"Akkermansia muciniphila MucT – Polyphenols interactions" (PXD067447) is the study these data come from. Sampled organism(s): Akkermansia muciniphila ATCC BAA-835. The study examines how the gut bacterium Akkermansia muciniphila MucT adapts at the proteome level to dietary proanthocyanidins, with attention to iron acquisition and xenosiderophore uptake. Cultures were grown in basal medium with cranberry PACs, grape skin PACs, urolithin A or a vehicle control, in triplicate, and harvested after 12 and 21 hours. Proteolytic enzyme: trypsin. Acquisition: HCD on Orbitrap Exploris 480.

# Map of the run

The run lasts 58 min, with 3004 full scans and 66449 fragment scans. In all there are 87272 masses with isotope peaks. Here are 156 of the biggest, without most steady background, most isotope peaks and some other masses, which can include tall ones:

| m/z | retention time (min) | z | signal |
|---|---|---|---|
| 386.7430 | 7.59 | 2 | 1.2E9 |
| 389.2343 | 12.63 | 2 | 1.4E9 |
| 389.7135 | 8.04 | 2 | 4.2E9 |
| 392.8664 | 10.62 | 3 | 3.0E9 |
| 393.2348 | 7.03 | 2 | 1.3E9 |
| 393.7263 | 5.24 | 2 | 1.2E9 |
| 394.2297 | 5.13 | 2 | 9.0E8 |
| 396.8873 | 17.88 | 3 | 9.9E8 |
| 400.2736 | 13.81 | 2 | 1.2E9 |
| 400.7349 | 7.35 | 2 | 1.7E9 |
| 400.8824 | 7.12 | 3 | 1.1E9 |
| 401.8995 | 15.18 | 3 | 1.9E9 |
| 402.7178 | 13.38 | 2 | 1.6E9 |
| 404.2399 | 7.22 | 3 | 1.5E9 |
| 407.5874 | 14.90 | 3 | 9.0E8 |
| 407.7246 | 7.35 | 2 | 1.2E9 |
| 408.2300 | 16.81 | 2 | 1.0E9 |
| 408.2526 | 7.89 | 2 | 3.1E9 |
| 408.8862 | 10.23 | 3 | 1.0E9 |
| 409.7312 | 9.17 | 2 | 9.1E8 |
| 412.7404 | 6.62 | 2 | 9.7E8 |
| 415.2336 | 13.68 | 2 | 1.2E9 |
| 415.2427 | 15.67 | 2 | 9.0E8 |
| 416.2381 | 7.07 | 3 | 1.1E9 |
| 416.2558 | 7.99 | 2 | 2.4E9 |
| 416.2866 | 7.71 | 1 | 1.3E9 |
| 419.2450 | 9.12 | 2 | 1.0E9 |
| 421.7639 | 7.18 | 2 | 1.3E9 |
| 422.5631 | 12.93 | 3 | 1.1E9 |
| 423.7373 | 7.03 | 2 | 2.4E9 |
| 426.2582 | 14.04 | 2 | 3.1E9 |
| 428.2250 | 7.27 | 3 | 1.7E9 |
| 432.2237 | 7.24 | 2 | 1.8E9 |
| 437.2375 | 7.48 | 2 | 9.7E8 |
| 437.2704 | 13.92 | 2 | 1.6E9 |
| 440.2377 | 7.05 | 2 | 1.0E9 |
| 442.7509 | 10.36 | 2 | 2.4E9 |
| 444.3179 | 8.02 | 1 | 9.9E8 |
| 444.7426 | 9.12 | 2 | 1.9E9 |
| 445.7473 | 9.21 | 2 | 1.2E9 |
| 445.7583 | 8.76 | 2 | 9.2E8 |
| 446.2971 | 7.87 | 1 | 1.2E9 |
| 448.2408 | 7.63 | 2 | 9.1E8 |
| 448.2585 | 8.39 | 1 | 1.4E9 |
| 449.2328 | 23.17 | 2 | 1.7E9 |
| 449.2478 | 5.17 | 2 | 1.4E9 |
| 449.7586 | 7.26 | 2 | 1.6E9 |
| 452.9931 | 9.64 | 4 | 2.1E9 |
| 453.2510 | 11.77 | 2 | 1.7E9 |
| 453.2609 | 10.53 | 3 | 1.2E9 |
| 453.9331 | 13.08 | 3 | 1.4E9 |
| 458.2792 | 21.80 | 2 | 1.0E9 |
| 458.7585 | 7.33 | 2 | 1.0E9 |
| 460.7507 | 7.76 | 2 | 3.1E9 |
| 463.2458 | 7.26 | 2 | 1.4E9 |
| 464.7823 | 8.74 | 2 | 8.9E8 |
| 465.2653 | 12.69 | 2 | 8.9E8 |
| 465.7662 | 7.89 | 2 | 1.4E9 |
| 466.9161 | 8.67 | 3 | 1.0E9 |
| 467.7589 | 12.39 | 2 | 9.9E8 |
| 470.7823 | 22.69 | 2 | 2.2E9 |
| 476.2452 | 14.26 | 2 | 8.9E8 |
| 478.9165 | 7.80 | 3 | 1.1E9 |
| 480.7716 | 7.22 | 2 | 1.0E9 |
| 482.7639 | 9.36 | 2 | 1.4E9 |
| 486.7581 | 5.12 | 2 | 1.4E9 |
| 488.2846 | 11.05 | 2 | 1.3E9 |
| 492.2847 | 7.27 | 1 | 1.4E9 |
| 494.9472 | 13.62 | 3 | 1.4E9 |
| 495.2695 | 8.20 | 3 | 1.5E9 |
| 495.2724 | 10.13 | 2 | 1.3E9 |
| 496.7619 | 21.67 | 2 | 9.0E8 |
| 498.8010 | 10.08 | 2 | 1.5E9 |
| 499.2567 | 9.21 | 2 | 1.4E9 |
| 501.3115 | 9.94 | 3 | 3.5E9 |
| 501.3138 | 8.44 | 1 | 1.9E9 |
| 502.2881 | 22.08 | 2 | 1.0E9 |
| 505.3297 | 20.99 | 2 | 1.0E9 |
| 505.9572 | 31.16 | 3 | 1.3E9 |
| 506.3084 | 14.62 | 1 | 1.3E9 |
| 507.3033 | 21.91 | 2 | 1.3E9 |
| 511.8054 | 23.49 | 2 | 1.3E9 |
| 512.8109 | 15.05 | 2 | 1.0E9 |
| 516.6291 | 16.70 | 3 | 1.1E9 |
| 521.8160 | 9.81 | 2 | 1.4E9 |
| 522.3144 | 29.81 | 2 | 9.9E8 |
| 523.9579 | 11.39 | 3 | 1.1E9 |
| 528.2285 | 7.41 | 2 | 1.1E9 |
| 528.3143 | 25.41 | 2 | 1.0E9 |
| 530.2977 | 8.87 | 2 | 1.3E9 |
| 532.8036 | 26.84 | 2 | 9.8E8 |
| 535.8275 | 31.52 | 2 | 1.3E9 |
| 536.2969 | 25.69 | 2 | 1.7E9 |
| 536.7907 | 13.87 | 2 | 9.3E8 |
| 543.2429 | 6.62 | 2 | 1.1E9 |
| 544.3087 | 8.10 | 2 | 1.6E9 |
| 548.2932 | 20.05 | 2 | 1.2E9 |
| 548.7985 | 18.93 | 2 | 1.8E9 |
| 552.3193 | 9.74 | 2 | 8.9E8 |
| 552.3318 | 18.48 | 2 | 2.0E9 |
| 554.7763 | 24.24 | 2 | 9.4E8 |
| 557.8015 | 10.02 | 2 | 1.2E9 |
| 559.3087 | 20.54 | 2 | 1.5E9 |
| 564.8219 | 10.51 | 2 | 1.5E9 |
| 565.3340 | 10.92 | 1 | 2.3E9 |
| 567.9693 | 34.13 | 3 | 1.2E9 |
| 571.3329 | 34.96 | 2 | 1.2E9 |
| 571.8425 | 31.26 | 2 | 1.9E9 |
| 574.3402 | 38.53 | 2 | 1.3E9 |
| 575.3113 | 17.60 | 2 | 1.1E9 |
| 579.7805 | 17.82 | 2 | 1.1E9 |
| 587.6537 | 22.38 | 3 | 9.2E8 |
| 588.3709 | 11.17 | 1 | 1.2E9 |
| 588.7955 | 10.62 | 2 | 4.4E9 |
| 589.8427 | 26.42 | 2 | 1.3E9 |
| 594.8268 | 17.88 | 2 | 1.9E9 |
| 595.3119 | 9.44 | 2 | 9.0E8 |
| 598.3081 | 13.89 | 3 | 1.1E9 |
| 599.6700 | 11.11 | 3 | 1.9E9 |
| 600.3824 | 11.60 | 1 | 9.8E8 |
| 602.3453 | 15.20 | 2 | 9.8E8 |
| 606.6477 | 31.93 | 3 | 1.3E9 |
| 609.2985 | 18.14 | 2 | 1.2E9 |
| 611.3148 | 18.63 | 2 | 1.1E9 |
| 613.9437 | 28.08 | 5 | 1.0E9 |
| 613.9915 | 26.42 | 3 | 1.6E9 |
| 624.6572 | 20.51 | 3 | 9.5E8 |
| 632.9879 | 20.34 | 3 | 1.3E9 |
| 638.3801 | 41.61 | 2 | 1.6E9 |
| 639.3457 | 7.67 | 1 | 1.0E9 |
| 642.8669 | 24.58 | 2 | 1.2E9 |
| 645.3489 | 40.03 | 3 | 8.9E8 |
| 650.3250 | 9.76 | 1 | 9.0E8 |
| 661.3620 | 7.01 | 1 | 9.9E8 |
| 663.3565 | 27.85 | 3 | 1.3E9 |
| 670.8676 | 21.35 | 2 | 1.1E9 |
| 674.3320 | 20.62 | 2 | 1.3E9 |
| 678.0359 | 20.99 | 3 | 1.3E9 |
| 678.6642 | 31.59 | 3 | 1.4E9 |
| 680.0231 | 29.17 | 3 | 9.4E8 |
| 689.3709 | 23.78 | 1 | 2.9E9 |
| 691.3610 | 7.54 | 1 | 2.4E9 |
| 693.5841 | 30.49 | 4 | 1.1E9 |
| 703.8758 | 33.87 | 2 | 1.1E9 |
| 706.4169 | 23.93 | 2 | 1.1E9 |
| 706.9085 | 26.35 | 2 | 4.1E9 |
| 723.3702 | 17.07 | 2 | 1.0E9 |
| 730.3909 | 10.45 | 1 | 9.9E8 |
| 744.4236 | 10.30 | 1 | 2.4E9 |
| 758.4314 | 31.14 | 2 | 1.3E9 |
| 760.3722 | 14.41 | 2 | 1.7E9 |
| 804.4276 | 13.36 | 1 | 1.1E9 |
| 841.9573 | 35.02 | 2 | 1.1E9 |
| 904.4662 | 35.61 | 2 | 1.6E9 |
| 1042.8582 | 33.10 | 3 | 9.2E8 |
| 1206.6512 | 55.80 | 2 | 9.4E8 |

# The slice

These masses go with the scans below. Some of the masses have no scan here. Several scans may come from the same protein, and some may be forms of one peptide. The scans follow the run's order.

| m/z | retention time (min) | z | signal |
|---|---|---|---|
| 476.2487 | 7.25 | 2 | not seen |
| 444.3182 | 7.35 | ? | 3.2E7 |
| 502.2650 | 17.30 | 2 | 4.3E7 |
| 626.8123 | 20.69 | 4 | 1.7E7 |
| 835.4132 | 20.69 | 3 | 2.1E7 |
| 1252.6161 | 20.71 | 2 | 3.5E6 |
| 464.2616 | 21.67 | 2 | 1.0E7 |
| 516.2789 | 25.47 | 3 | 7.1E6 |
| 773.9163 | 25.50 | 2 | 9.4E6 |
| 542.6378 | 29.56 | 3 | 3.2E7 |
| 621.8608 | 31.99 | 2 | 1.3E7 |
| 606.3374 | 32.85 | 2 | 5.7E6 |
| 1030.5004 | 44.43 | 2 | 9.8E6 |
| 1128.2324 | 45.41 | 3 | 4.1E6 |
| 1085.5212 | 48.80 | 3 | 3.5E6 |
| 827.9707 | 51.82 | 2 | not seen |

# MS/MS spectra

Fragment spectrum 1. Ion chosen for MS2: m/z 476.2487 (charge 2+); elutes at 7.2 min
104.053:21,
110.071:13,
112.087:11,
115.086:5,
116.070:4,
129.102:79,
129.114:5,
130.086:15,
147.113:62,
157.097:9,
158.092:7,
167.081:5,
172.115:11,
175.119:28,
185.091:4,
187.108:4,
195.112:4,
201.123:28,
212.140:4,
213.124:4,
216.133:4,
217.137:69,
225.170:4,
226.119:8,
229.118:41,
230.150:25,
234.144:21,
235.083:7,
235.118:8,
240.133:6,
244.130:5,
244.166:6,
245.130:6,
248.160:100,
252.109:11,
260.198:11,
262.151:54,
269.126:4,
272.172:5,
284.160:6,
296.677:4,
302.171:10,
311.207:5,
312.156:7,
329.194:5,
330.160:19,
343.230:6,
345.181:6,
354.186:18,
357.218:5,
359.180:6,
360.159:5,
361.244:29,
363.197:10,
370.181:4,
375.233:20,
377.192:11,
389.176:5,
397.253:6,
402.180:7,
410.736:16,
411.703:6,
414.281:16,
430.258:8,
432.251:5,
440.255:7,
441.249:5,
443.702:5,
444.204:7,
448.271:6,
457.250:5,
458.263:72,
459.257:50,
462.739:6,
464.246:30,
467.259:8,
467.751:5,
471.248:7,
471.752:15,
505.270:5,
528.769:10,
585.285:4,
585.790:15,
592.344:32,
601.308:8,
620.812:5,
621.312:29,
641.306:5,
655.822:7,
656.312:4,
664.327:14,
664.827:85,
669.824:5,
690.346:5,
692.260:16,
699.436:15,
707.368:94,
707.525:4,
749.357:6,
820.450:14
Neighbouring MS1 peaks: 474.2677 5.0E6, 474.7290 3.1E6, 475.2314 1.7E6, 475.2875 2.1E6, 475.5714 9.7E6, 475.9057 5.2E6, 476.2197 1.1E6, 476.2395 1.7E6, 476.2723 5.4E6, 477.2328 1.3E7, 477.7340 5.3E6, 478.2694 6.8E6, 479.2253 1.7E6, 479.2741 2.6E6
Peptide matches: {"MIDKTTSR": 0.99}
From: Peptidase M23 (Amuc_0253, B2UME7)
Ion assignments:
mz,ion
707.368,y6
458.263,int(IDKT)
217.137,a2
262.151,y2
592.344,y5
464.246,y4
175.119,y1
104.053,M immonium
354.186,y6^2
410.736,y7^2
820.450,y7
112.087,R-NH3 immonium
363.197,y3
158.092,y1-NH3
245.130,b2
345.181,y3-H2O
360.159,b3
690.346,b6
129.114,R immonium
296.677,y5^2

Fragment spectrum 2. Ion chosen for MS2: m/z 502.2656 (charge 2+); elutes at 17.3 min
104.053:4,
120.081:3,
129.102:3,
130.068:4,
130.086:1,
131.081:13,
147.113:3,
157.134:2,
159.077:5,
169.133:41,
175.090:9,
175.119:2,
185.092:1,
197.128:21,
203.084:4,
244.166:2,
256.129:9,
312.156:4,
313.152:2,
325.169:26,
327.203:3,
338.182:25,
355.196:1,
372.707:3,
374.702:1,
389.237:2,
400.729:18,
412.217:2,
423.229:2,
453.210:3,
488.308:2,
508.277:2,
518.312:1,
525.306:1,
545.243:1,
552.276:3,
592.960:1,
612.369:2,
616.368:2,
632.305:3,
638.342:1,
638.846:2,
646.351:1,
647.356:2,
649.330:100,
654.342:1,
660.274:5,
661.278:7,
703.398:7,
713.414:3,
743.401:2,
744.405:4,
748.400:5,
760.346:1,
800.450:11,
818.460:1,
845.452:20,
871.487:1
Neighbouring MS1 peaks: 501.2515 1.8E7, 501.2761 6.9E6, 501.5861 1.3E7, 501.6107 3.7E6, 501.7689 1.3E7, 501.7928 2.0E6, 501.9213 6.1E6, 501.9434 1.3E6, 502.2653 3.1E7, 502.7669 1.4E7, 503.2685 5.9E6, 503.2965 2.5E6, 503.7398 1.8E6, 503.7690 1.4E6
Peptide matches: {"SAPVPVDYR": 0.99}
From: Peptidase M23 (Amuc_0253, B2UME7)
Ion assignments:
mz,ion
649.330,y5
169.133,int(PV-CO)
325.169,y5^2
338.182,y2
197.128,int(PV)
845.452,y7
131.081,a2
256.129,b3
159.077,b2
748.400,y6
312.156,int(PVD)
453.210,y3
552.276,y4
327.203,a4
632.305,y5-NH3
175.119,y1
423.229,y7^2
508.277,int(PVPVD)
374.702,y6^2
355.196,b4

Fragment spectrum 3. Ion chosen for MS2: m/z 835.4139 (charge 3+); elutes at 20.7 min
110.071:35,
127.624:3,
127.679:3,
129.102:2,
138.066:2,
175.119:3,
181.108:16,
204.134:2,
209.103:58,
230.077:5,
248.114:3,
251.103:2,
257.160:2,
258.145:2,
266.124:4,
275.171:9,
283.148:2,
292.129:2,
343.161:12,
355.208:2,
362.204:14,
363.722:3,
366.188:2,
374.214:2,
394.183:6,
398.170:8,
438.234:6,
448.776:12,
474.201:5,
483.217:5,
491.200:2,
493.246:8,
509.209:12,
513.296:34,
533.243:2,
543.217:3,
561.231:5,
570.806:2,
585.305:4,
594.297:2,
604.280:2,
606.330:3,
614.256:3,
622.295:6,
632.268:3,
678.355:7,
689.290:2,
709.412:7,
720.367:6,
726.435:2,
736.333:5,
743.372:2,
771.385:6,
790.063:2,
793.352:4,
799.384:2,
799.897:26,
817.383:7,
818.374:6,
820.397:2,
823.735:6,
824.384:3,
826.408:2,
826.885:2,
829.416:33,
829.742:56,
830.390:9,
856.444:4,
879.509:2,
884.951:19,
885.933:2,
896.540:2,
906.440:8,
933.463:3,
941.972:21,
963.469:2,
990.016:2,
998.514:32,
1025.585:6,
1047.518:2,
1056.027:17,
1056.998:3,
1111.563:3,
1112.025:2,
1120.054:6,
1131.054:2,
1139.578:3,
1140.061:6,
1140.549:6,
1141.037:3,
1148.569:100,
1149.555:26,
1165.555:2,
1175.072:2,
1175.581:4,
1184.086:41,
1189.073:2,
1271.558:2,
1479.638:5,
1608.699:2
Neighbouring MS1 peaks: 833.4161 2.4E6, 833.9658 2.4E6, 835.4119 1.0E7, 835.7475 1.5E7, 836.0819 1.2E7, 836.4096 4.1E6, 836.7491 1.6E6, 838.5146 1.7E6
Peptide matches: {"HAGQDLNGIGGENTDEGLPVRAAGR": 0.99}
From: Peptidase M23 (Amuc_0253, B2UME7)
Ion assignments:
mz,ion
1148.569,y23^2
209.103,b2
829.742,precursor-NH3^3
1184.086,y24^2
110.071,H immonium
513.296,y10^2
829.416,precursor-H2O^3
998.514,y20^2
799.897,y16^2
941.972,y19^2
884.951,y18^2
1056.027,y21^2
181.108,a2
448.776,y9^2
343.161,int(DLN)
509.209,b5
906.440,b9
709.412,y7-NH3
678.355,y13^2
1140.061,y23-NH3^2
394.183,b4
622.295,b6
1120.054,y22^2
1025.585,y10
771.385,y15^2
736.333,b7
1479.638,b15
856.444,y17^2
1175.581,y24-NH3^2
266.124,b3
793.352,b8
933.463,y19-NH3^2
1056.998,b21-H2O^2
363.722,y7^2
248.114,b3-H2O
175.119,y1
1175.072,y24-H2O^2
879.509,y9-NH3
1165.555,b24^2
963.469,b10
491.200,b5-H2O
374.214,y4
726.435,y7
366.188,a4
1047.518,y21-NH3^2
896.540,y9
1608.699,b16
594.297,a6
604.280,b6-H2O
570.806,y11^2
355.208,y7-NH3^2

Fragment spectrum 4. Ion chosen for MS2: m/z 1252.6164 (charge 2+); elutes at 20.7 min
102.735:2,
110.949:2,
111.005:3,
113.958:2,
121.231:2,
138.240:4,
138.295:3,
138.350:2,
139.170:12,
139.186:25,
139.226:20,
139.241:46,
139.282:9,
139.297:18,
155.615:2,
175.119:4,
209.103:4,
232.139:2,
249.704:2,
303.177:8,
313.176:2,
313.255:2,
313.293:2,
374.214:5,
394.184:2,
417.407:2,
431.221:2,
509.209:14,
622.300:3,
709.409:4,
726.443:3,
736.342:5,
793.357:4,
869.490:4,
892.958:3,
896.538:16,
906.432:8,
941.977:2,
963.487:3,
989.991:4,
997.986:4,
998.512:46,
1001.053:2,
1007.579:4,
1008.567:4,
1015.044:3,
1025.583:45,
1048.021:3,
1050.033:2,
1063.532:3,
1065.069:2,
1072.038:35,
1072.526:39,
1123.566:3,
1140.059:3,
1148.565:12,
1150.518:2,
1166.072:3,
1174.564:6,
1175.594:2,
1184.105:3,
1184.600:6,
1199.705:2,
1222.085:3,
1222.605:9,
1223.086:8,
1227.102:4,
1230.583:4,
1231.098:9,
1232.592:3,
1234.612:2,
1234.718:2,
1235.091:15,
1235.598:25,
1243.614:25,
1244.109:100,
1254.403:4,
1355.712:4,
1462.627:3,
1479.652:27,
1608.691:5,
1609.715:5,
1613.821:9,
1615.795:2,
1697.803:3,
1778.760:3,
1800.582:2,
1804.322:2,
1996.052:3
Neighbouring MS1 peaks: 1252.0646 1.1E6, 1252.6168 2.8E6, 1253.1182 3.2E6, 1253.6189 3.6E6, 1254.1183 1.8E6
The same neutral mass as scan 3, in a different charge state and at about the same time. Shared peaks include that scan's y4, y7, y9, y10, y19^2, y20^2, y23^2 and y24^2.
Peptide matches: {"HAGQDLNGIGGENTDEGLPVRAAGR": 0.99}
From: Peptidase M23 (Amuc_0253, B2UME7)
Ion assignments:
mz,ion
1244.109,precursor-NH3^2
998.512,y20^2
1025.583,y10
1479.652,b15
1243.614,precursor-H2O^2
896.538,y9
509.209,b5
1148.565,y23^2
906.432,b9
303.177,y3
1184.600,y24^2 M+1
1608.691,b16
374.214,y4
736.342,b7
1008.567,y10-NH3
709.409,y7-NH3
1355.712,y13
209.103,b2
1007.579,y10-H2O
989.991,y20-NH3^2
793.357,b8
175.119,y1
1184.105,y24^2
1462.627,b15-NH3
726.443,y7
1140.059,y23-NH3^2
1996.052,y20
1778.760,b18
622.300,b6
1123.566,y11-NH3
941.977,y19^2
232.139,y2
1175.594,y24-NH3^2
394.184,b4

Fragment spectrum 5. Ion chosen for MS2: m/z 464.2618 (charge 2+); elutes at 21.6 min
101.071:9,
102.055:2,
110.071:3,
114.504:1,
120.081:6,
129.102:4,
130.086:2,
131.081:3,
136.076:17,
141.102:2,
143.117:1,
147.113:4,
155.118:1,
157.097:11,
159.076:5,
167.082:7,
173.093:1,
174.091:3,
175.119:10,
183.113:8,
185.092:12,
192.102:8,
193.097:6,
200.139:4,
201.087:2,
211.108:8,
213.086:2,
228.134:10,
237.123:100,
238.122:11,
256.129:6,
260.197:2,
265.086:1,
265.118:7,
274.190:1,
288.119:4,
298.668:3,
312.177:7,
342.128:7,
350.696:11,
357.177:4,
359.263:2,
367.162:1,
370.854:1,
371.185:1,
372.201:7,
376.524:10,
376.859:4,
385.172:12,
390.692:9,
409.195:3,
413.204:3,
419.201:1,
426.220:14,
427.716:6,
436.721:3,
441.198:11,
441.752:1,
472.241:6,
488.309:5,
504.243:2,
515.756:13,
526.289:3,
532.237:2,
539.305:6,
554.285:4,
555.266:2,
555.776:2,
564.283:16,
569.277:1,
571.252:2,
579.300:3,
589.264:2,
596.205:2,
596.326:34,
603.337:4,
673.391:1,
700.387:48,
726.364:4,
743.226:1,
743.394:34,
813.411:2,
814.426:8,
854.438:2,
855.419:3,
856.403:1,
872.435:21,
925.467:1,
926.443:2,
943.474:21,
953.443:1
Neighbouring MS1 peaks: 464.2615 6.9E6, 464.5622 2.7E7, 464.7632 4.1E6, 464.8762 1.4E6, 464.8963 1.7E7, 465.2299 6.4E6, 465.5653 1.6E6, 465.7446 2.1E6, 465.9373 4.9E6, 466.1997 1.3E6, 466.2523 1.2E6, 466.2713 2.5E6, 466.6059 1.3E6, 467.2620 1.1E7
Peptide matches: {"INPDEVLK": 0.99}
From: Peptidase M23 (Amuc_0253, B2UME7)
Ion assignments:
mz,ion
700.387,y6
350.696,y6^2
228.134,b2
814.426,y7
211.108,b2-NH3
488.309,y4
603.337,y5
129.102,y1-H2O
200.139,a2
147.113,y1
260.197,y2
102.055,E immonium
130.086,y1-NH3
359.263,y3
Probable second peptide in the scan: TYPSAEFGLNHR, charge 3, m/z 464.56; its peaks: y1 175.119, b2 265.118, y2 312.177, y3 426.220, y4 539.305, y5 596.326, y6 743.394, y7 872.435, y8 943.474

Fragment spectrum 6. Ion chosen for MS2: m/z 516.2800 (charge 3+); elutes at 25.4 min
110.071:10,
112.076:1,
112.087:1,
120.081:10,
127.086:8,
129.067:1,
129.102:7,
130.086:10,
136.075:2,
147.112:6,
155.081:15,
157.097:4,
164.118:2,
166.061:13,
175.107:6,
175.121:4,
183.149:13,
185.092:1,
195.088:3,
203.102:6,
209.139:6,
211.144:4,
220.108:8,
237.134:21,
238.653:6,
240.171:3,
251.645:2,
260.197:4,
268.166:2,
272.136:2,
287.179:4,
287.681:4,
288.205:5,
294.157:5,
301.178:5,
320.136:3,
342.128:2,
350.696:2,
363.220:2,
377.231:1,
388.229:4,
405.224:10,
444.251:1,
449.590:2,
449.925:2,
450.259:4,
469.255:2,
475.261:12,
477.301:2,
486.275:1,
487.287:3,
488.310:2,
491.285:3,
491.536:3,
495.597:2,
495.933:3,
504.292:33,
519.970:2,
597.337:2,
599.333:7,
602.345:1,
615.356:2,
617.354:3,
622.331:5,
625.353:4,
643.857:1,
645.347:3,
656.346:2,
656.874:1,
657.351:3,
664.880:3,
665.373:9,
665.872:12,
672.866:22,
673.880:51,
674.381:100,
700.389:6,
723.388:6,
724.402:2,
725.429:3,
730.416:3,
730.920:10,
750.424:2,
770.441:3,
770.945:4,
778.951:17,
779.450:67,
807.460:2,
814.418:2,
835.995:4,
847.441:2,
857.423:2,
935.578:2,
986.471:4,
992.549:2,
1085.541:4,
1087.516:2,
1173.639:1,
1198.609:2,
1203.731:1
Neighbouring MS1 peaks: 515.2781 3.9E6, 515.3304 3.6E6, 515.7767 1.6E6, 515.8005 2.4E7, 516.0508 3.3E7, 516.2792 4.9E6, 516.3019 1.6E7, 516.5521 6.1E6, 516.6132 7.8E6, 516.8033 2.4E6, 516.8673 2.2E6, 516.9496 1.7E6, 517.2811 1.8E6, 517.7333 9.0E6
Against scan 5, the neutral mass is about 619.31 Da heavier. Recurring here: that scan's y1, y2, y4, y6 and y6^2. Shifted by that mass: that scan's b2 to 847.441 (b7 here).
Peptide matches: {"TTFNRINPDEVLK": 0.90}
From: Peptidase M23 (Amuc_0253, B2UME7)
Ion assignments:
mz,ion
672.866,y11^2
120.081,F immonium
130.086,y1-NH3
129.102,y1-H2O
599.333,y10^2
147.112,y1
700.389,y6
723.388,y12^2
175.107,a2
203.102,b2
260.197,y2
488.310,y4
350.696,y6^2
847.441,b7
185.092,b2-H2O
112.087,R-NH3 immonium
Probable second peptide in the scan: VHGPIPLPTRIEKFSVNR, charge 4, m/z 515.80; its peaks: b2 237.134, b3 294.157, y3 388.229, y4 475.261, b5 504.292, y5 622.331, y6 750.424, y8 992.549

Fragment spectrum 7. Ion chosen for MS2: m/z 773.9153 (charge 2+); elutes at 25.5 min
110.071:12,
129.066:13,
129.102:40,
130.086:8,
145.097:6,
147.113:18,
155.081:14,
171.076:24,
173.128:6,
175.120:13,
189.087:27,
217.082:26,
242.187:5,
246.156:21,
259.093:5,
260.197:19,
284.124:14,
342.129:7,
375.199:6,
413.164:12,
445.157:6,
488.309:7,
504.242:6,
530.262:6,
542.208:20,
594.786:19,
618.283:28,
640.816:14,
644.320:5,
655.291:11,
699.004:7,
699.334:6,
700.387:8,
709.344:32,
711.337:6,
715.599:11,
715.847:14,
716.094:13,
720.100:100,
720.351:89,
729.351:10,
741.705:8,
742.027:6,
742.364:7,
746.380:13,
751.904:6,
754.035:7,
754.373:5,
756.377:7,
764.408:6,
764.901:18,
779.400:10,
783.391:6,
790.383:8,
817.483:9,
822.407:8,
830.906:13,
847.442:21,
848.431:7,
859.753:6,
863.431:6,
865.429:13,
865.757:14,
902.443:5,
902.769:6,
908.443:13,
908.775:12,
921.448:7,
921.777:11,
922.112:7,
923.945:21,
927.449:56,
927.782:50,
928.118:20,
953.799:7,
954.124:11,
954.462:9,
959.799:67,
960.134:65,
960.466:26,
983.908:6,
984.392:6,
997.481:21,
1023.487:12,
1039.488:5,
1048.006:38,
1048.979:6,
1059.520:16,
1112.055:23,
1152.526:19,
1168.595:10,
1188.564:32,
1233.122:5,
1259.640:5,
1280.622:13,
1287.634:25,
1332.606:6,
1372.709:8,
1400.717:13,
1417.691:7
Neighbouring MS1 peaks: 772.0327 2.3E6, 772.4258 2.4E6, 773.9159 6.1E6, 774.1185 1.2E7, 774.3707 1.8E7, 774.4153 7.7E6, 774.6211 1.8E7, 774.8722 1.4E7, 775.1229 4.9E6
Same neutral mass as scan 6, in a different charge state and at about the same time. Recurring here: scan 6's b7, y1, y2, y4 and y6.
Peptide matches: {"TTFNRINPDEVLK": 0.90}
From: Peptidase M23 (Amuc_0253, B2UME7)
Ion assignments:
mz,ion
129.102,y1-H2O
1188.564,b10
1287.634,b11
847.442,b7
594.786,b10^2
260.197,y2
147.113,y1
1059.520,b9
1400.717,b12
130.086,y1-NH3
700.387,y6
488.309,y4
530.262,b9^2
1259.640,a11
242.187,y2-H2O
644.320,b11^2

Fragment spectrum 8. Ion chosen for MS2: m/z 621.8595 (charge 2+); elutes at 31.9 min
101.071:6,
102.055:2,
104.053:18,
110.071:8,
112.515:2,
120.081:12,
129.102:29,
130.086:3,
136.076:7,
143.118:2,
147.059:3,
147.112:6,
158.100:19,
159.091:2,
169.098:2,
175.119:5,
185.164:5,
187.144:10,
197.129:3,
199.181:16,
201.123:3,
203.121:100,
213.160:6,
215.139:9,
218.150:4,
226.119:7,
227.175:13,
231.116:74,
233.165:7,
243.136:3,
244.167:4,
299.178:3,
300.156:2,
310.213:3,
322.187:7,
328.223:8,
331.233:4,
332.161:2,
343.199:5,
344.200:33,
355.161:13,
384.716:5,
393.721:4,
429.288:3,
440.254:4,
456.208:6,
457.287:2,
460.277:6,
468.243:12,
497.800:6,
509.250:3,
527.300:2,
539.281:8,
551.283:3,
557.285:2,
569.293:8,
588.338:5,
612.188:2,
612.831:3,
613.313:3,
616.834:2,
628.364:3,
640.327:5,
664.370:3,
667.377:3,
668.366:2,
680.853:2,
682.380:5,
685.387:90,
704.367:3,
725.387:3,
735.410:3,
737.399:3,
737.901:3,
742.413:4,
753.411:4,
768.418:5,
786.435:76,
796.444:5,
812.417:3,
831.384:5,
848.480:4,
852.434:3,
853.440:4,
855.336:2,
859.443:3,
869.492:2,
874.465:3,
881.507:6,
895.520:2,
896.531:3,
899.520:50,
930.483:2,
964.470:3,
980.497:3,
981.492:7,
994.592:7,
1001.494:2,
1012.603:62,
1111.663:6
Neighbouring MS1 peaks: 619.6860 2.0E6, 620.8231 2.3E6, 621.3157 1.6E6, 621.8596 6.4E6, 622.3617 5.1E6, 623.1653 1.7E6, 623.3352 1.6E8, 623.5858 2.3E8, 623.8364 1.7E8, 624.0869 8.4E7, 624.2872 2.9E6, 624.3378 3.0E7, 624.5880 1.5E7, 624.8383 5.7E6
Peptide matches: {"MVLLTPQELAK": 0.99}
From: Peptidase M23 (Amuc_0253, B2UME7)
Ion assignments:
mz,ion
203.121,a2
685.387,y6
786.435,y7
231.116,b2
1012.603,y9
899.520,y8
344.200,b3
129.102,y1-H2O
104.053,M immonium
199.181,int(LL-CO)
227.175,int(LL)
355.161,int(PQE)
468.243,int(PQEL)
187.144,int(LT-CO)
215.139,int(LT)
328.223,int(LLT)
539.281,int(PQELA)
994.592,y9-H2O
226.119,int(PQ)
460.277,y4
147.112,y1
497.800,y9-H2O^2
881.507,y8-H2O
1111.663,y10
213.160,int(VL)
101.071,Q immonium
456.208,int(TPQE)
185.164,int(VL-CO)
384.716,y7-H2O^2
768.418,y7-H2O
343.199,y6^2
588.338,y5
440.254,int(LTPQ)
331.233,y3
393.721,y7^2
218.150,y2
130.086,y1-NH3
201.123,y2-NH3
197.129,int(LT-H2O)
243.136,int(EL)
667.377,y6-H2O
310.213,int(LLT-H2O)
429.288,a4
102.055,E immonium
457.287,b4
668.366,y6-NH3

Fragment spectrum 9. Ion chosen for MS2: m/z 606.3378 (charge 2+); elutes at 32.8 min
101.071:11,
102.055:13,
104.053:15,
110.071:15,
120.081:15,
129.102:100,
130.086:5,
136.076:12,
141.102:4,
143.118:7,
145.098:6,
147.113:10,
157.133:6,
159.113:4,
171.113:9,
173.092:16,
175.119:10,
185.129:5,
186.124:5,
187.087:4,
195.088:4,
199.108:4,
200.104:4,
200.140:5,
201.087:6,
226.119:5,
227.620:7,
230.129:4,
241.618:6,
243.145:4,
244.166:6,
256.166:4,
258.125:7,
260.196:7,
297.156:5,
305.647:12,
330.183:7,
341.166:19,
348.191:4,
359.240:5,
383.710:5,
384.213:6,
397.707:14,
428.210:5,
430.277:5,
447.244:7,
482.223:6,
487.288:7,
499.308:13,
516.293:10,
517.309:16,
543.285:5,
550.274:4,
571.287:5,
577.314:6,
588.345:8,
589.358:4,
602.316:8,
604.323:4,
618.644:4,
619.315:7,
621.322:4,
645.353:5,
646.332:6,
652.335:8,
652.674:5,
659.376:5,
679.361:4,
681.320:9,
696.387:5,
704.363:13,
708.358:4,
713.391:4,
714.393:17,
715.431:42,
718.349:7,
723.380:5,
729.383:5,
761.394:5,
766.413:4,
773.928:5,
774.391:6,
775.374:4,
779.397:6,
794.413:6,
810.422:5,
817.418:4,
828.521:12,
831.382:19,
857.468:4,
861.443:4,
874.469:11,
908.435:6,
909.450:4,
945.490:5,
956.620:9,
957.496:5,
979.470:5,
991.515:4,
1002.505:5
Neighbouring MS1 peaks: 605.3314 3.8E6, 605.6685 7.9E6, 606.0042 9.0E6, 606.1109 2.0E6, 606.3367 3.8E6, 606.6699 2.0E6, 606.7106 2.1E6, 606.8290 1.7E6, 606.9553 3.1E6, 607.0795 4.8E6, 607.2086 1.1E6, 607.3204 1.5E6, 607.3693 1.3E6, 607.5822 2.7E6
Peptide matches: {"LAAEAPAAWRR": 0.55}
From: Polysaccharide pyruvyl transferase domain-containing protein (CXU22_03480, A0A2N8HF21), if the peptide is right
Ion assignments:
mz,ion
102.055,E immonium
175.119,y1
588.345,y4
157.133,a2
659.376,y5
185.129,b2
256.166,b3

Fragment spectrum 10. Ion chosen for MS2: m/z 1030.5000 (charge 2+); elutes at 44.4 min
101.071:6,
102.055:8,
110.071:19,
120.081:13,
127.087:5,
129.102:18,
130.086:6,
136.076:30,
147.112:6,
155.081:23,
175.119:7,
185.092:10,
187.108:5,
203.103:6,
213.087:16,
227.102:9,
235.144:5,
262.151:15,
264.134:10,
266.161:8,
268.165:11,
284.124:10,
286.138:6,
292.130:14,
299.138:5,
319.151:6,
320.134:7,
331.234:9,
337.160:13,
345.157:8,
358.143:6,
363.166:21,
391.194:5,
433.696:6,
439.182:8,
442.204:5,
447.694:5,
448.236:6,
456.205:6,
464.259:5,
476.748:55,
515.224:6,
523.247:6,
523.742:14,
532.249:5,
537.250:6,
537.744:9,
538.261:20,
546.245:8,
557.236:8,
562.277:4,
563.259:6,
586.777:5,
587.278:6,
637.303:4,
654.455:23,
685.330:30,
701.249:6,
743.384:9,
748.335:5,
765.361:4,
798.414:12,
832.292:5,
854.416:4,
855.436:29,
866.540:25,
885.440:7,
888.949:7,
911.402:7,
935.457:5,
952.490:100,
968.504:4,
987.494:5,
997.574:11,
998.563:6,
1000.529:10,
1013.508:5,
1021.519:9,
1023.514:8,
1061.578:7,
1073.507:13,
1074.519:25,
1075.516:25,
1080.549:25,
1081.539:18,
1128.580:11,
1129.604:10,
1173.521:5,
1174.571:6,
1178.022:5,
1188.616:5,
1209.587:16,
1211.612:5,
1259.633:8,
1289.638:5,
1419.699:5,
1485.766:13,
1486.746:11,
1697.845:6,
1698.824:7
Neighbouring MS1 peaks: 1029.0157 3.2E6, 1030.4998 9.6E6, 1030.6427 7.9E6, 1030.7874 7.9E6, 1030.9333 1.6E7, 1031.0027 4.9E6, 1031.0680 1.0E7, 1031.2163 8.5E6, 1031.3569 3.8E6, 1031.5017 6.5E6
Peptide matches: {"QYAPDPEMMMPDPIIALK": 0.99}
From: Peptidase M23 (Amuc_0253, B2UME7)
Ion assignments:
mz,ion
136.076,Y immonium
866.540,y8
654.455,y6
363.166,b3
129.102,y1-H2O
292.130,b2
1485.766,y13
997.574,y9
264.134,a2
743.384,y13^2
331.234,y3
345.157,b3-H2O
102.055,E immonium
557.236,b5-H2O
1259.633,y11
1697.845,y15
130.086,y1-NH3
147.112,y1
101.071,a1
442.204,b4-H2O

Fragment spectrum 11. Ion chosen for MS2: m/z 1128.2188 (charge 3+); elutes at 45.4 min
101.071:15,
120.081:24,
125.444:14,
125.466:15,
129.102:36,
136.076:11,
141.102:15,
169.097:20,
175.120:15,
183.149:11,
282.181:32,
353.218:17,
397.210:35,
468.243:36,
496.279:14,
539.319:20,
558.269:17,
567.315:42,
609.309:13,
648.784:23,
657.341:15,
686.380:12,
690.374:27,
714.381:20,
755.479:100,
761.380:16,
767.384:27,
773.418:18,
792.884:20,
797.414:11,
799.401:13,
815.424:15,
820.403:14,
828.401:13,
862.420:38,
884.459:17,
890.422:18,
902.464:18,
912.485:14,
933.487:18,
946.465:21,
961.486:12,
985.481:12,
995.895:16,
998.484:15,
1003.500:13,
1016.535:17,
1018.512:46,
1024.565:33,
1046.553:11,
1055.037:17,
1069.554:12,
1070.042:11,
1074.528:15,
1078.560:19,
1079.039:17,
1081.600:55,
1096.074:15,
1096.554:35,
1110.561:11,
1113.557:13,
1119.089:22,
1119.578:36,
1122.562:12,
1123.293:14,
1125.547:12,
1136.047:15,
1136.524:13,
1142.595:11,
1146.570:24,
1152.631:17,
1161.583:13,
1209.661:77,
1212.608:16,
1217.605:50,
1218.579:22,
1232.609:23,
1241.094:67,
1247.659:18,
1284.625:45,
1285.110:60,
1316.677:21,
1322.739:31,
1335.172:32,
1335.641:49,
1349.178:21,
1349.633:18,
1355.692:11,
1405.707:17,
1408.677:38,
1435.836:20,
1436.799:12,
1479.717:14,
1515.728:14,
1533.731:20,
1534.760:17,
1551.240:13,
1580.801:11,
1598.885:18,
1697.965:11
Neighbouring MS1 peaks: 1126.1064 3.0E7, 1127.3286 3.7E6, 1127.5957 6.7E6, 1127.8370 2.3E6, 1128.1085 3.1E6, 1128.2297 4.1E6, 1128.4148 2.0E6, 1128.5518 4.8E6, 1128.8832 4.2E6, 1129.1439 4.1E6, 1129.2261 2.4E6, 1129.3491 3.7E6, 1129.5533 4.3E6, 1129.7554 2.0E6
Peptide matches: {"APLADVFTSPLGDENGAFTYVAQGVGDMNAARK": 0.98}
From: Peptidase M23 (Amuc_0253, B2UME7)
Ion assignments:
mz,ion
1241.094,y24^2
1217.605,y12
1018.512,y10
567.315,b6
862.420,y8
1408.677,y27^2
129.102,y1-H2O
468.243,b5
397.210,int(PLAD)
282.181,b3
690.374,y6
1146.570,y11
120.081,F immonium
1316.677,y13
169.097,b2
539.319,a6
714.381,b7
902.464,b9
353.218,b4
884.459,b9-H2O
815.424,b8
101.071,Q immonium
141.102,a2
1479.717,y14
1515.728,y29^2
496.279,int(PLADV)
609.309,y12^2
1551.240,y30^2
961.486,y9
985.481,y19^2
1580.801,y15
136.076,Y immonium
797.414,b8-H2O

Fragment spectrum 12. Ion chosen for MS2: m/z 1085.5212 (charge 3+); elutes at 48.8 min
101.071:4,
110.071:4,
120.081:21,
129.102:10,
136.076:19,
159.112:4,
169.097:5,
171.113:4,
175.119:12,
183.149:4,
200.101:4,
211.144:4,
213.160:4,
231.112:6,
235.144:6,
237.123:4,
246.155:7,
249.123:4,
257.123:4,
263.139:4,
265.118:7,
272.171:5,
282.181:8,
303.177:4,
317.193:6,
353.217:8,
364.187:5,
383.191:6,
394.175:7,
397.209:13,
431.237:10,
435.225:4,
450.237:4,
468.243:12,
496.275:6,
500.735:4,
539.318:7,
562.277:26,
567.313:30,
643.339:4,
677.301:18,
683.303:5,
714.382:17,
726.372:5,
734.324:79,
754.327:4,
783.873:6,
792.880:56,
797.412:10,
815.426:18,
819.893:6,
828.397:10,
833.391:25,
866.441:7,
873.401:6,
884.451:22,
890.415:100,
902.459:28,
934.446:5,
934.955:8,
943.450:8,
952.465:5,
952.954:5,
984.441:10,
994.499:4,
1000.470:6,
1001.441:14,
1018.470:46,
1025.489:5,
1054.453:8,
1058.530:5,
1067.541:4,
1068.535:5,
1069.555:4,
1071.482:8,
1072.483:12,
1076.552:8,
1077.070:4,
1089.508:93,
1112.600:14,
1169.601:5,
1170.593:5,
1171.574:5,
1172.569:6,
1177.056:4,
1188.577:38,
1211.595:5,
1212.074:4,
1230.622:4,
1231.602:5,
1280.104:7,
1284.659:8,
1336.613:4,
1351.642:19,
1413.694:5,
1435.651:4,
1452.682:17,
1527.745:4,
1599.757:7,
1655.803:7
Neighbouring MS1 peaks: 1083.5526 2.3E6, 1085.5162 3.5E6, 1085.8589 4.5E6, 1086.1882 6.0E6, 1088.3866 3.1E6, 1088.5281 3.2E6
Against scan 11, this peptide measures about 128.09 Da lighter. Recurring here: that scan's b2, b3, b4, b5, b6, b7, b8 and b9. Shifted by that mass: that scan's y6 to 562.277 (y5 here), y8 to 734.324 (y7 here), y9 to 833.391 (y8 here), y10 to 890.415 (y9 here), y11 to 1018.470 (y10 here).
Peptide matches: {"APLADVFTSPLGDENGAFTYVAQGVGDMNAAR": 0.99}
From: Peptidase M23 (Amuc_0253, B2UME7)
Ion assignments:
mz,ion
890.415,y9
1089.508,y11
734.324,y7
1018.470,y10
1188.577,y12
567.313,b6
902.459,b9
562.277,y5
833.391,y8
884.451,b9-H2O
120.081,F immonium
136.076,Y immonium
1351.642,y13
815.426,b8
677.301,y6
714.382,b7
1452.682,y14
1001.441,y10-NH3
1112.600,b11
397.209,int(PLAD)
175.119,y1
468.243,b5
1072.483,y11-NH3
797.412,b8-H2O
431.237,y4
282.181,b3
353.217,b4
1284.659,b13
1599.757,y15
265.118,int(TY)
1655.803,b17
539.318,a6
246.155,y2
317.193,y3
231.112,int(FT-H2O)
235.144,int(YV-CO)
1000.470,y10-H2O
383.191,int(PLGD)
496.275,int(PLADV)
1413.694,b14
169.097,b2
364.187,int(TYV)
183.149,int(PL-CO)
101.071,Q immonium
237.123,int(TY-CO)
211.144,int(PL)
257.123,int(AQG)
249.123,int(FT)
263.139,int(YV)
200.101,int(AQ)
1177.056,y23^2
450.237,b5-H2O
500.735,y10-H2O^2
435.225,int(VFTS)
1435.651,y14-NH3
171.113,int(LG)
1527.745,b15

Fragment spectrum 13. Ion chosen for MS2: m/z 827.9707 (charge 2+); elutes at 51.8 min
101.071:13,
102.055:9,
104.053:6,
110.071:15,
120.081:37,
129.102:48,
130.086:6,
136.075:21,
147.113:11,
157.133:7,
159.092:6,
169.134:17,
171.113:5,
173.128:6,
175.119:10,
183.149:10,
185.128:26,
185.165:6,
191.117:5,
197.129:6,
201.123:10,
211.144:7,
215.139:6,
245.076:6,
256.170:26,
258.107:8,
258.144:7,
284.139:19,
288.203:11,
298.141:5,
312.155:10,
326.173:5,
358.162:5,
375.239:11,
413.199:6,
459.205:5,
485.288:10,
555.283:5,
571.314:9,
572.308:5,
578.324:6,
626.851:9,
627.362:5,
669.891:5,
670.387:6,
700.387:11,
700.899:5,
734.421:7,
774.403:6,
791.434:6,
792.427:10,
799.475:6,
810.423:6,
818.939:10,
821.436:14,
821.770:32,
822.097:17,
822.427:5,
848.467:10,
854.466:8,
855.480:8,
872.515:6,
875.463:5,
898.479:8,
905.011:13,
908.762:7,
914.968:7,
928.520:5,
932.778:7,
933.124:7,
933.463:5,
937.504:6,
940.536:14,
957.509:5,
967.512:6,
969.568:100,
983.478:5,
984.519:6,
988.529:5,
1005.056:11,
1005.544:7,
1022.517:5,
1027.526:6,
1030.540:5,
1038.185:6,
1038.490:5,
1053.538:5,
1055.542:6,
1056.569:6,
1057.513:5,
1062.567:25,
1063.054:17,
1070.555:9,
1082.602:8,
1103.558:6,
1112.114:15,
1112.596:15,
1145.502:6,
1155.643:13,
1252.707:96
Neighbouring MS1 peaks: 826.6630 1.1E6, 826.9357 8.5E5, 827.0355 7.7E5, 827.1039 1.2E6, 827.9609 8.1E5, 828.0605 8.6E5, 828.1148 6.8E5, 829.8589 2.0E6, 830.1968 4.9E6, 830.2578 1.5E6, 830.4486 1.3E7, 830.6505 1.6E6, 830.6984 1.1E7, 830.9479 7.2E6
Peptide matches: {"LAAFPWPAELIVTAR": 0.99}
From: Glutamine amidotransferase class-I (Amuc_1950, B2UNP7)
Ion assignments:
mz,ion
969.568,y9
1252.707,y11
120.081,F immonium
185.128,b2
256.170,b3
1155.643,y10
700.387,y12^2
485.288,y9^2
175.119,y1
626.851,y11^2
102.055,E immonium
855.480,y8-NH3
854.466,b8
157.133,a2
159.092,W immonium
872.515,y8
578.324,y10^2
298.141,int(PAE)
Probable second peptide in the scan: TLDELIADIVPADIR, charge 2, m/z 827.46; its peaks: b2 215.139, y2 288.203, b4 459.205, y5 571.314, y6 670.387, b9 984.519

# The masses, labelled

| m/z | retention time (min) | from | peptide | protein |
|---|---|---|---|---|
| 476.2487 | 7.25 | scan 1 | MIDKTTSR | Peptidase M23 (B2UME7) |
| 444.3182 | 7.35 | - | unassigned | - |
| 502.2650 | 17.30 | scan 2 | SAPVPVDYR | Peptidase M23 (B2UME7) |
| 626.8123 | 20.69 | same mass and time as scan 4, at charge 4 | HAGQDLNGIGGENTDEGLPVRAAGR | Peptidase M23 (B2UME7) |
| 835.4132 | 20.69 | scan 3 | HAGQDLNGIGGENTDEGLPVRAAGR | Peptidase M23 (B2UME7) |
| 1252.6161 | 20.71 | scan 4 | HAGQDLNGIGGENTDEGLPVRAAGR | Peptidase M23 (B2UME7) |
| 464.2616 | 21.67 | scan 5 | INPDEVLK | Peptidase M23 (B2UME7) |
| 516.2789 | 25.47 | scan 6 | TTFNRINPDEVLK | Peptidase M23 (B2UME7) |
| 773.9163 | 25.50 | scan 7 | TTFNRINPDEVLK | Peptidase M23 (B2UME7) |
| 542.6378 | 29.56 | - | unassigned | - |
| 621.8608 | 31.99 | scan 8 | MVLLTPQELAK | Peptidase M23 (B2UME7) |
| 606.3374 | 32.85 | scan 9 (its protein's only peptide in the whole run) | LAAEAPAAWRR (uncertain) | Polysaccharide pyruvyl transferase domain-containing protein (A0A2N8HF21), if the peptide is right (rests on one peptide) |
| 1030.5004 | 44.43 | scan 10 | QYAPDPEMMMPDPIIALK | Peptidase M23 (B2UME7) |
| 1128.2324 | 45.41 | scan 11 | APLADVFTSPLGDENGAFTYVAQGVGDMNAARK | Peptidase M23 (B2UME7) |
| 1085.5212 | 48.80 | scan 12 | APLADVFTSPLGDENGAFTYVAQGVGDMNAAR | Peptidase M23 (B2UME7) |
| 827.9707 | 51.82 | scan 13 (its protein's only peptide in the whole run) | LAAFPWPAELIVTAR | Glutamine amidotransferase class-I (B2UNP7) (rests on one peptide) |

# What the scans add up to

- Scans 1, 2, 3, 4, 5, 6, 7, 8, 10, 11 and 12: 9 peptides of Peptidase M23 (Amuc_0253, B2UME7). These scans cover residues 1-8, 51-103, 106-130 and 218-248 of its 289 residues.